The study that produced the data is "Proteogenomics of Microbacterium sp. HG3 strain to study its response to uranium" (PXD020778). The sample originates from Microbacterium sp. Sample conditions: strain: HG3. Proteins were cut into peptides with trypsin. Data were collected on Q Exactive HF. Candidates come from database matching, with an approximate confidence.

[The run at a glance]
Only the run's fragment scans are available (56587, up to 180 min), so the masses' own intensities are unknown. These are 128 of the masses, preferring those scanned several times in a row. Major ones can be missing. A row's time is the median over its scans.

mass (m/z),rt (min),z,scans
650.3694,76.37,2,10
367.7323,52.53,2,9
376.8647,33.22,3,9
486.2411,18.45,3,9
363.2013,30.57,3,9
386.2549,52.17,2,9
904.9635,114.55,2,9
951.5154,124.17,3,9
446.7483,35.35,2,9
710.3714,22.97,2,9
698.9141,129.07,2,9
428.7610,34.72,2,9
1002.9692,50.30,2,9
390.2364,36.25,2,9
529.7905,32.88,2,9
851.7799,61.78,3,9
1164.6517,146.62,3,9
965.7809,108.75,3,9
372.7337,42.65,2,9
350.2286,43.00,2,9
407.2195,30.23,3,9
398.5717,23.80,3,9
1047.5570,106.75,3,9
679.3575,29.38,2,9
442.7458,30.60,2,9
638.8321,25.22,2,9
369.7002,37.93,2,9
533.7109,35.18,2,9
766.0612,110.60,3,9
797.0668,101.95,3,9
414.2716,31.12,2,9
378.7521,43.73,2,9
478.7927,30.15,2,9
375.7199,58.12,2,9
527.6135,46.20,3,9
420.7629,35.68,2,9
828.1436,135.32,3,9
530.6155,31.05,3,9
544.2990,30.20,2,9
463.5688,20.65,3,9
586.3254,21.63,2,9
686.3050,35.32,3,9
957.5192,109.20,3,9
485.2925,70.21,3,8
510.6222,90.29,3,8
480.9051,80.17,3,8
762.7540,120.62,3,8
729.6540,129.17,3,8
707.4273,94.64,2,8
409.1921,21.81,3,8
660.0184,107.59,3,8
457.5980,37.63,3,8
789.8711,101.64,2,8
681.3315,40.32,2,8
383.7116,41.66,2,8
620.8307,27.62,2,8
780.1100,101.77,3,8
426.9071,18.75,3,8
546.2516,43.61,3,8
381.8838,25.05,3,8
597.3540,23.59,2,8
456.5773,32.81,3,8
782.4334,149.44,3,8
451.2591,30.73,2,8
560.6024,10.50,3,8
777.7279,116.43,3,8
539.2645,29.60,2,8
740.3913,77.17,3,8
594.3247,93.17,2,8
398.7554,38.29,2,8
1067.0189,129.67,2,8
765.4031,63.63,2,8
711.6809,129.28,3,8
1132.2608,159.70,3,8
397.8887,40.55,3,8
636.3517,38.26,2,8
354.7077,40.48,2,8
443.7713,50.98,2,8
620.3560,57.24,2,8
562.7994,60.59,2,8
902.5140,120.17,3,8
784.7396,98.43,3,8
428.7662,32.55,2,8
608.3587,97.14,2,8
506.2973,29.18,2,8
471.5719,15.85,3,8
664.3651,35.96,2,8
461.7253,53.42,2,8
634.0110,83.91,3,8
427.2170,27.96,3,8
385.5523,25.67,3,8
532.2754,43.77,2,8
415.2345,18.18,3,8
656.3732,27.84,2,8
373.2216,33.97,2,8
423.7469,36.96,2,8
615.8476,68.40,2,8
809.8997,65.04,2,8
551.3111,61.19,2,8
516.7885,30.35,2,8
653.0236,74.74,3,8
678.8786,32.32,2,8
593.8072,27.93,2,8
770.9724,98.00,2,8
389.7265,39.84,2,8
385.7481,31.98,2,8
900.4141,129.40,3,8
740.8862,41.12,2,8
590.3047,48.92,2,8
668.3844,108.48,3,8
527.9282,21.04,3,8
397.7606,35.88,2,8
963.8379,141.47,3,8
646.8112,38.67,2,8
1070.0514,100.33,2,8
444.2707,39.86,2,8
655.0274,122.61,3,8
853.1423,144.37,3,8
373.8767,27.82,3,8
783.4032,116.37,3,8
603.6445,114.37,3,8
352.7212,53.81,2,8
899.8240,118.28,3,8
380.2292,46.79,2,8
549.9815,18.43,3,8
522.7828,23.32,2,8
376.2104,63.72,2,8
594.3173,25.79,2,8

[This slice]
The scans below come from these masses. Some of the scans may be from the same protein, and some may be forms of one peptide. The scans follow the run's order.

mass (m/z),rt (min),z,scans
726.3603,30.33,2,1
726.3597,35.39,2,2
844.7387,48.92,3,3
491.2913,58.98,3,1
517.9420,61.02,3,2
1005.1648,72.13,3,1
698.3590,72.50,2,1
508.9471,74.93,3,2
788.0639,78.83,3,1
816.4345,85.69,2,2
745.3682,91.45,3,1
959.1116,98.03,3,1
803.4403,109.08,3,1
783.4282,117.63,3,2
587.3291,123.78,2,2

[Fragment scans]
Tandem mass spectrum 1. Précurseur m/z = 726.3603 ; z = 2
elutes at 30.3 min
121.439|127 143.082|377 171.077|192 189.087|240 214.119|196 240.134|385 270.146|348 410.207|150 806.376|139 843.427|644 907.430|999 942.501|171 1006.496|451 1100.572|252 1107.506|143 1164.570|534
Likeliest peptide: STVGTVTDANAM(ox)LR (probable, 90%)
Interpreted peaks:
- 171.077: b2-H2O
- 189.087: b2
- 270.146: b3-H2O
- 806.376: y7
- 843.427: y8-CH4SO
- 907.430: y8
- 942.501: y9-CH4SO
- 1006.496: y9
- 1100.572: y11-CH4SO
- 1164.570: y11

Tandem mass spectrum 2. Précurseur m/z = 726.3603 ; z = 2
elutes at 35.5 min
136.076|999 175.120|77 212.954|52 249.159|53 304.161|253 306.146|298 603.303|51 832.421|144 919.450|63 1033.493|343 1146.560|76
Likeliest peptide: AAYLNSTQAIDER (confident, 99%)
Interpreted peaks:
- 136.076: Y immonium
- 175.120: y1
- 304.161: y2
- 306.146: b3
- 603.303: y5
- 832.421: y7
- 919.450: y8
- 1033.493: y9
- 1146.560: y10

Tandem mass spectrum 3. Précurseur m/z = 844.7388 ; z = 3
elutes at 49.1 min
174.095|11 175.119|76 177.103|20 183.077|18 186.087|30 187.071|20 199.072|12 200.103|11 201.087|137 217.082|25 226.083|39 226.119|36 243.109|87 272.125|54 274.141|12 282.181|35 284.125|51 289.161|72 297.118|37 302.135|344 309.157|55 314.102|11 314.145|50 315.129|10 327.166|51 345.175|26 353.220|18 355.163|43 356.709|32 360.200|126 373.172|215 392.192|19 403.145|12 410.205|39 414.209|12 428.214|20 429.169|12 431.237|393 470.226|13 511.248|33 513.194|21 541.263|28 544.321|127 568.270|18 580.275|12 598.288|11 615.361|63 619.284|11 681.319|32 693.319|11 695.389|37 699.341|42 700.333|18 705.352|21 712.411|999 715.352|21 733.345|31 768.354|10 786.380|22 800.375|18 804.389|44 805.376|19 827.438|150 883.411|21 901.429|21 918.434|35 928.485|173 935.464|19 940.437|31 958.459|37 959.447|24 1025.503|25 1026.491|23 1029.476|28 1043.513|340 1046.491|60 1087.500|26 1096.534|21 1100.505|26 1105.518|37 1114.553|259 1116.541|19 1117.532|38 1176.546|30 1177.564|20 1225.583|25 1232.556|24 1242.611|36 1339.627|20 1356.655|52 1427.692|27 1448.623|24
Likeliest peptide: TAEAPAGTTTGFANQADTDPAIAANR (confident, 99%)
Interpreted peaks:
- 175.119: y1
- 183.077: int(AE-H2O)
- 186.087: int(AN)
- 187.071: int(AD)
- 199.072: int(DT-H2O)
- 200.103: int(QA)
- 201.087: int(AE)
- 217.082: int(DT)
- 226.119: int(PAG)
- 243.109: int(NQ)
- 272.125: int(AEA)
- 274.141: a3
- 282.181: int(PAI)
- 284.125: b3-H2O
- 289.161: y2
- 302.135: b3
- 314.145: int(ANQ)
- 315.129: int(QAD)
- 327.166: int(PAGT)
- 345.175: a4
- 353.220: int(PAIA)
- 355.163: b4-H2O
- 356.709: y7 2+
- 360.200: y3
- 373.172: b4
- 403.145: int(ADTD)
- 414.209: y4-NH3
- 428.214: int(PAGTT)
- 431.237: y4
- 470.226: b5
- 541.263: b6
- 544.321: y5
- 580.275: b7-H2O
- 598.288: b7
- 615.361: y6
- 681.319: b8-H2O
- 695.389: y7-NH3
- 712.411: y7
- 800.375: b9
- 827.438: y8
- 883.411: b10-H2O
- 901.429: b10
- 928.485: y9
- 940.437: b11-H2O
- 959.447: y19-NH3 2+
- 1025.503: y10-H2O
- 1026.491: y10-NH3
- 1043.513: y10
- 1087.500: b12-H2O
- 1096.534: y11-H2O
- 1105.518: b12
- 1114.553: y11
- 1176.546: b13
- 1225.583: y12-NH3
- 1242.611: y12
- 1339.627: y13-NH3
- 1356.655: y13
- 1427.692: y14

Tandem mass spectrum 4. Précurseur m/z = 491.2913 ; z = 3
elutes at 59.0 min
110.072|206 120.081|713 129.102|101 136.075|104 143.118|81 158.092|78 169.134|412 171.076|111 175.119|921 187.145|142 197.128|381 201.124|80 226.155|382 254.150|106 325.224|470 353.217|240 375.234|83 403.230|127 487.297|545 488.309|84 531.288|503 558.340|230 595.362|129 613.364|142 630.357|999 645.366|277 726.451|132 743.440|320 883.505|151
Likeliest peptide: RLEITLTSAGAALR (probable, 90%)
Interpreted peaks:
- 158.092: y1-NH3
- 175.119: y1
- 487.297: y5
- 558.340: y6
- 595.362: b5-H2O
- 613.364: b5
- 645.366: y7
- 726.451: b6

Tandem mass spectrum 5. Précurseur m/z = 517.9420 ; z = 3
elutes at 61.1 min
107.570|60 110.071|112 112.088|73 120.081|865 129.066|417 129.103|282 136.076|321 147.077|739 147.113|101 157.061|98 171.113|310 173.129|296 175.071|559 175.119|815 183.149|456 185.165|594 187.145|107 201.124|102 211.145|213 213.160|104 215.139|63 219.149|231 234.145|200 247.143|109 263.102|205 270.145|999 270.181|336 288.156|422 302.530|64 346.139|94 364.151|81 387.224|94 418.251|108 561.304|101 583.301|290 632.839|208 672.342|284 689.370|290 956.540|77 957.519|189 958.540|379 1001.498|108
Likeliest peptide: SSLVFDTIAAESRR (probable, 90%)
Interpreted peaks:
- 112.088: R-NH3 immonium
- 120.081: F immonium
- 147.077: a2
- 157.061: b2-H2O
- 173.129: int(SL-CO)
- 175.071: b2
- 175.119: y1
- 185.165: int(LV-CO)
- 187.145: int(TI-CO)
- 201.124: int(SL)
- 213.160: int(LV)
- 215.139: int(TI)
- 219.149: int(VF-CO)
- 247.143: int(VF)
- 263.102: int(FD)
- 270.145: b3-H2O
- 288.156: b3
- 346.139: int(FDT-H2O)
- 364.151: int(FDT)
- 387.224: b4
- 418.251: y3
- 583.301: y10 2+
- 632.839: y11 2+
- 672.342: y6-NH3
- 689.370: y6
- 1001.498: y9-NH3

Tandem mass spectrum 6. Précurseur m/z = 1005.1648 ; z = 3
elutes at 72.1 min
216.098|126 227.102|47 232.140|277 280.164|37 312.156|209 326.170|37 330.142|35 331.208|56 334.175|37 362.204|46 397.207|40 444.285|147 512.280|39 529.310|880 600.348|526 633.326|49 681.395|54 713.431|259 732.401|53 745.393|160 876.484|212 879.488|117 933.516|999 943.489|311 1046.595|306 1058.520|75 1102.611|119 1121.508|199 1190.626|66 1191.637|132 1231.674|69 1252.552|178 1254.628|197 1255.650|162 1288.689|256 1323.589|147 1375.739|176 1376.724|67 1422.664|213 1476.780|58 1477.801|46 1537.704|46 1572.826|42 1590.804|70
Likeliest peptide: AKAAYDDADTVMAVNTSGGQIGYLAPTVGR as its M+1 isotope (probable, 90%)
Interpreted peaks:
- 216.098: int(NT)
- 232.140: y2
- 330.142: int(SGGQ)
- 331.208: y3
- 334.175: int(IGY)
- 512.280: y5-NH3
- 529.310: y5
- 600.348: y6
- 713.431: y7
- 876.484: y8
- 933.516: y9
- 1046.595: y10
- 1121.508: b11
- 1231.674: y12
- 1252.552: b12
- 1254.628: y25 2+
- 1288.689: y13
- 1323.589: b13
- 1375.739: y14
- 1422.664: b14
- 1476.780: y15
- 1572.826: y16-H2O
- 1590.804: y16

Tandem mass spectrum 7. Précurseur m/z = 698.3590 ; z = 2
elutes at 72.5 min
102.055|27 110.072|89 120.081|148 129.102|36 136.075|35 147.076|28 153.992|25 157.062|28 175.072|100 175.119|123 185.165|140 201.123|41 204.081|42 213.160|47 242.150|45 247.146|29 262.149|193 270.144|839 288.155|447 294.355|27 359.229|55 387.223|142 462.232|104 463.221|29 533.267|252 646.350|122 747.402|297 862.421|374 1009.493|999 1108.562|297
Relative to scan 5, this peptide measures about 156.10 Da lighter. Shared peaks include that scan's b2, b3, b4 and y1. Shifted by that mass: scan 5's y3 to 262.149 (y2 here), y6 to 533.267 (y5 here).
Likeliest peptide: SSLVFDTIAAESR (confident, 99%)
Interpreted peaks:
- 102.055: E immonium
- 120.081: F immonium
- 147.076: a2
- 157.062: b2-H2O
- 175.072: b2
- 175.119: y1
- 185.165: int(LV-CO)
- 201.123: int(SL)
- 213.160: int(LV)
- 247.146: int(VF)
- 262.149: y2
- 270.144: b3-H2O
- 288.155: b3
- 359.229: a4
- 387.223: b4
- 462.232: y4
- 463.221: int(VFDT)
- 533.267: y5
- 646.350: y6
- 747.402: y7
- 862.421: y8
- 1009.493: y9
- 1108.562: y10

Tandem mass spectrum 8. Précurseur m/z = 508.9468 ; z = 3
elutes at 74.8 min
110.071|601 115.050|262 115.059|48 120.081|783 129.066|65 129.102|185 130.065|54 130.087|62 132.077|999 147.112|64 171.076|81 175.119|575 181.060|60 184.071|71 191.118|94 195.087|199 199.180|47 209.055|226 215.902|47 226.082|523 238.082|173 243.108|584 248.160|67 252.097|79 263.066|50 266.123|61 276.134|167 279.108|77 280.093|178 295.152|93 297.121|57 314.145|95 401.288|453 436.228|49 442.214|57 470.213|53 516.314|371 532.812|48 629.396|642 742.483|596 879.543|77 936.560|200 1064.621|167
Likeliest peptide: NQAFGAGHLIDILR (confident, 99%)
Interpreted peaks:
- 110.071: H immonium
- 120.081: F immonium
- 129.066: int(GA)
- 175.119: y1
- 195.087: int(GH)
- 226.082: b2-NH3
- 243.108: b2
- 266.123: int(AGH)
- 276.134: int(AFG)
- 297.121: b3-NH3
- 314.145: b3
- 401.288: y3
- 516.314: y4
- 532.812: y10 2+
- 629.396: y5
- 742.483: y6
- 879.543: y7
- 936.560: y8
- 1064.621: y10

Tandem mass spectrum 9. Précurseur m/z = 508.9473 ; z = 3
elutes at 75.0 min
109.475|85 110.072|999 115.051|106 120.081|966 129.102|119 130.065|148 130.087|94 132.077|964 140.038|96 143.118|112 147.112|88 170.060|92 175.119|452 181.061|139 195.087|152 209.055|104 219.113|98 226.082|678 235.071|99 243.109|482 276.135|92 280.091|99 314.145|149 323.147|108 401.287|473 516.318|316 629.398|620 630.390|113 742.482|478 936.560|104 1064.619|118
Same precursor as scan 8 and at about the same time. Shared peaks include scan 8's b3, y1, y3, y4, y5, y6, y8 and y10.
Likeliest peptide: NQAFGAGHLIDILR (confident, 99%)
Interpreted peaks:
- 110.072: H immonium
- 120.081: F immonium
- 175.119: y1
- 195.087: int(GH)
- 219.113: int(AF)
- 226.082: b2-NH3
- 243.109: b2
- 276.135: int(AFG)
- 314.145: b3
- 323.147: int(GAGH)
- 401.287: y3
- 516.318: y4
- 629.398: y5
- 742.482: y6
- 936.560: y8
- 1064.619: y10

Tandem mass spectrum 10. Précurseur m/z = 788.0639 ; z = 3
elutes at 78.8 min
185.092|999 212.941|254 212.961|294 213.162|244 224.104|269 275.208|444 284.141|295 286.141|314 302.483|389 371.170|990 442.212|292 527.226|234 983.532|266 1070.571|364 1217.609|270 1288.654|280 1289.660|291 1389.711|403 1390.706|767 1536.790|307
Likeliest peptide: SPWAGDLVFTAFSGSHQDAIKK (probable, 90%)
Interpreted peaks:
- 185.092: b2
- 213.162: int(LV)
- 275.208: y2
- 284.141: int(PW)
- 286.141: int(GDL)
- 371.170: b3
- 442.212: b4
- 527.226: int(PWAGD)
- 983.532: y9
- 1070.571: y10
- 1217.609: y11
- 1288.654: y12
- 1289.660: y12 13C
- 1389.711: y13
- 1536.790: y14

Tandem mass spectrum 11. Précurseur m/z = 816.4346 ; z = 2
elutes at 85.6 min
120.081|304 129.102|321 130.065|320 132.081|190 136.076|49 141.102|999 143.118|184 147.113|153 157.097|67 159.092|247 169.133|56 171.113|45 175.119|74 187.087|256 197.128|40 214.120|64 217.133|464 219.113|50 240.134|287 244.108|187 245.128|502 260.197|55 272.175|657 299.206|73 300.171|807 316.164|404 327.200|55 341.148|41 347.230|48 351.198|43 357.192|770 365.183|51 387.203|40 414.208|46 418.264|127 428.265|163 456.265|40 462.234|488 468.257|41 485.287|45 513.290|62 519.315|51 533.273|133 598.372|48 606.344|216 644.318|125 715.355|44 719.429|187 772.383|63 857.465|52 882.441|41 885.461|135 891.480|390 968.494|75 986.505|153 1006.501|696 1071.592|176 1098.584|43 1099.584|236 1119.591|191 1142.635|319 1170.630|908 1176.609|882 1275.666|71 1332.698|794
Likeliest peptide: LWGVGIDGDISTASLK (confident, 99%)
Interpreted peaks:
- 129.102: y1-H2O
- 143.118: int(GI-CO)
- 147.113: y1
- 157.097: int(GV)
- 159.092: W immonium
- 171.113: int(GI)
- 214.120: int(GVG)
- 244.108: int(WG)
- 260.197: y2
- 272.175: a2
- 300.171: b2
- 327.200: int(GVGI)
- 347.230: y3
- 357.192: b3
- 418.264: y4
- 428.265: a4
- 456.265: b4
- 485.287: a5
- 513.290: b5
- 519.315: y5
- 606.344: y6
- 719.429: y7
- 891.480: y9
- 1006.501: y10
- 1119.591: y11
- 1176.609: y12
- 1275.666: y13
- 1332.698: y14

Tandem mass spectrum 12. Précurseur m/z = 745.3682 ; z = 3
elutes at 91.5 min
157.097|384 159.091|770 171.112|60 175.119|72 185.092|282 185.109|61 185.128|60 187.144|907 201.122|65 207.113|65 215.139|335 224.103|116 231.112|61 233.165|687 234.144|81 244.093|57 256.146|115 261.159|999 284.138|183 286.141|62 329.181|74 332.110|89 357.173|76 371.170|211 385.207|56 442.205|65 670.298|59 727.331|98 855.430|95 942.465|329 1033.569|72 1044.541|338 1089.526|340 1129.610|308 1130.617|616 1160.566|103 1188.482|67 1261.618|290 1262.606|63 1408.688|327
Relative to scan 10, this peptide measures about 128.09 Da lighter. The peaks in common include scan 10's b2, b3 and b4. Shifted by that mass: scan 10's y9 to 855.430 (y8 here), y10 to 942.465 (y9 here), y11 to 1089.526 (y10 here), y12 to 1160.566 (y11 here), y13 to 1261.618 (y12 here).
Likeliest peptide: SPWAGDLVFTAFSGSHQDAIK (confident, 99%)
Interpreted peaks:
- 157.097: a2
- 159.091: W immonium
- 185.092: b2
- 244.093: int(AGD)
- 286.141: int(GDL)
- 371.170: b3
- 385.207: int(GDLV)
- 442.205: b4
- 727.331: b7
- 855.430: y8
- 942.465: y9
- 1089.526: y10
- 1160.566: y11
- 1261.618: y12
- 1408.688: y13

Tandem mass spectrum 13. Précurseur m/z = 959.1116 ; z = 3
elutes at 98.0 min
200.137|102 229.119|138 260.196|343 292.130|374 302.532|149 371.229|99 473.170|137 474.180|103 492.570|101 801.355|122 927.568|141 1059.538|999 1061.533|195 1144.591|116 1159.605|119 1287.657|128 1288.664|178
Likeliest peptide: unidentified

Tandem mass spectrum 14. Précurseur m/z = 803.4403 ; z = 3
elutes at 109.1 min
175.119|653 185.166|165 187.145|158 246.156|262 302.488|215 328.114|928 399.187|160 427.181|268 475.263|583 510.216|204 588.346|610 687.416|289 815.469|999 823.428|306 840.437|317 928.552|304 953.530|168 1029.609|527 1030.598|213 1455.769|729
Likeliest peptide: QLIEENLIPDDVTIQVLTQAR (confident, 99%)
Interpreted peaks:
- 175.119: y1
- 246.156: y2
- 328.114: int(PDD)
- 427.181: int(PDDV)
- 475.263: y4
- 588.346: y5
- 687.416: y6
- 815.469: y7
- 823.428: b7-NH3
- 840.437: b7
- 928.552: y8
- 953.530: b8
- 1029.609: y9
- 1455.769: y13

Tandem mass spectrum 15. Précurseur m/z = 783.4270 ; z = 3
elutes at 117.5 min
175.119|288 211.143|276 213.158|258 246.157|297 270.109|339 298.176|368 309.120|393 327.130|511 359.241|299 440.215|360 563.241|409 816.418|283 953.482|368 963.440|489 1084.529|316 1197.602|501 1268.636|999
Likeliest peptide: EGTGLVISPLIALMHDQVDALR (probable, 90%)
Interpreted peaks:
- 175.119: y1
- 211.143: int(PL)
- 213.158: int(LV)
- 270.109: b3-H2O
- 298.176: int(ISP)
- 327.130: b4-H2O
- 359.241: y3
- 440.215: b5-H2O
- 816.418: y7
- 953.482: y8
- 1084.529: y9
- 1197.602: y10
- 1268.636: y11

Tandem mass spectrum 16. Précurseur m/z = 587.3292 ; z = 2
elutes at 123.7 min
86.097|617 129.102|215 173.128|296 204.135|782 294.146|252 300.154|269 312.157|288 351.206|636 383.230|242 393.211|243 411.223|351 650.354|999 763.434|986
Likeliest peptide: (pyro)-QVTVLGEIFGK (confident, 99%)
Interpreted peaks:
- 86.097: L/I immonium
- 129.102: y1-H2O
- 204.135: y2
- 294.146: b3-H2O
- 312.157: b3
- 351.206: y3
- 383.230: a4
- 393.211: b4-H2O
- 411.223: b4
- 650.354: y6
- 763.434: y7

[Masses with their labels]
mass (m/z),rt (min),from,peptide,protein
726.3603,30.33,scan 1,STVGTVTDANAM(ox)LR,Excinuclease ABC subunit UvrA (A0ACD4BBH0)
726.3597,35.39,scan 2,AAYLNSTQAIDER,recQ
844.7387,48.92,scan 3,TAEAPAGTTTGFANQADTDPAIAANR,-
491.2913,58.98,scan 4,RLEITLTSAGAALR,-
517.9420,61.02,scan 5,SSLVFDTIAAESRR,Excinuclease ABC subunit UvrA (A0ACD4BBH0)
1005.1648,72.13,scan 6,AKAAYDDADTVMAVNTSGGQIGYLAPTVGR as its M+1 isotope,-
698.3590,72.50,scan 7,SSLVFDTIAAESR,Excinuclease ABC subunit UvrA (A0ACD4BBH0)
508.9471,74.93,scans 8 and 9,NQAFGAGHLIDILR,recQ
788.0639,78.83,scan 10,SPWAGDLVFTAFSGSHQDAIKK,leuA
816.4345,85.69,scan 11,LWGVGIDGDISTASLK,leuA
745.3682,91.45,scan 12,SPWAGDLVFTAFSGSHQDAIK,leuA
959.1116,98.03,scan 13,unassigned,-
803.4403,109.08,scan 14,QLIEENLIPDDVTIQVLTQAR,leuA
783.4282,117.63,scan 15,EGTGLVISPLIALMHDQVDALR,recQ
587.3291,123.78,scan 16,(pyro)-QVTVLGEIFGK,ABC transporter substrate-binding protein (A0AAJ6ARD7)

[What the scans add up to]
- Scans 1, 5 and 7: 3 peptides of Excinuclease ABC subunit UvrA (NMQ05_09100, A0ACD4BBH0, Microbacterium maritypicum). These scans cover residues 48-61 and 106-119 of its 785 residues.
- Scans 2, 8, 9 and 15: 3 peptides of DNA helicase RecQ (recQ, A0AAD3ZY72, Microbacterium maritypicum). These scans cover residues 130-151, 157-169 and 503-516 of its 682 residues.
- Scans 10, 11, 12 and 14: 4 peptides of 2-isopropylmalate synthase (leuA, A0AAJ5VDW3, Microbacterium maritypicum). These scans cover residues 95-115, 332-353 and 549-564 of its 584 residues.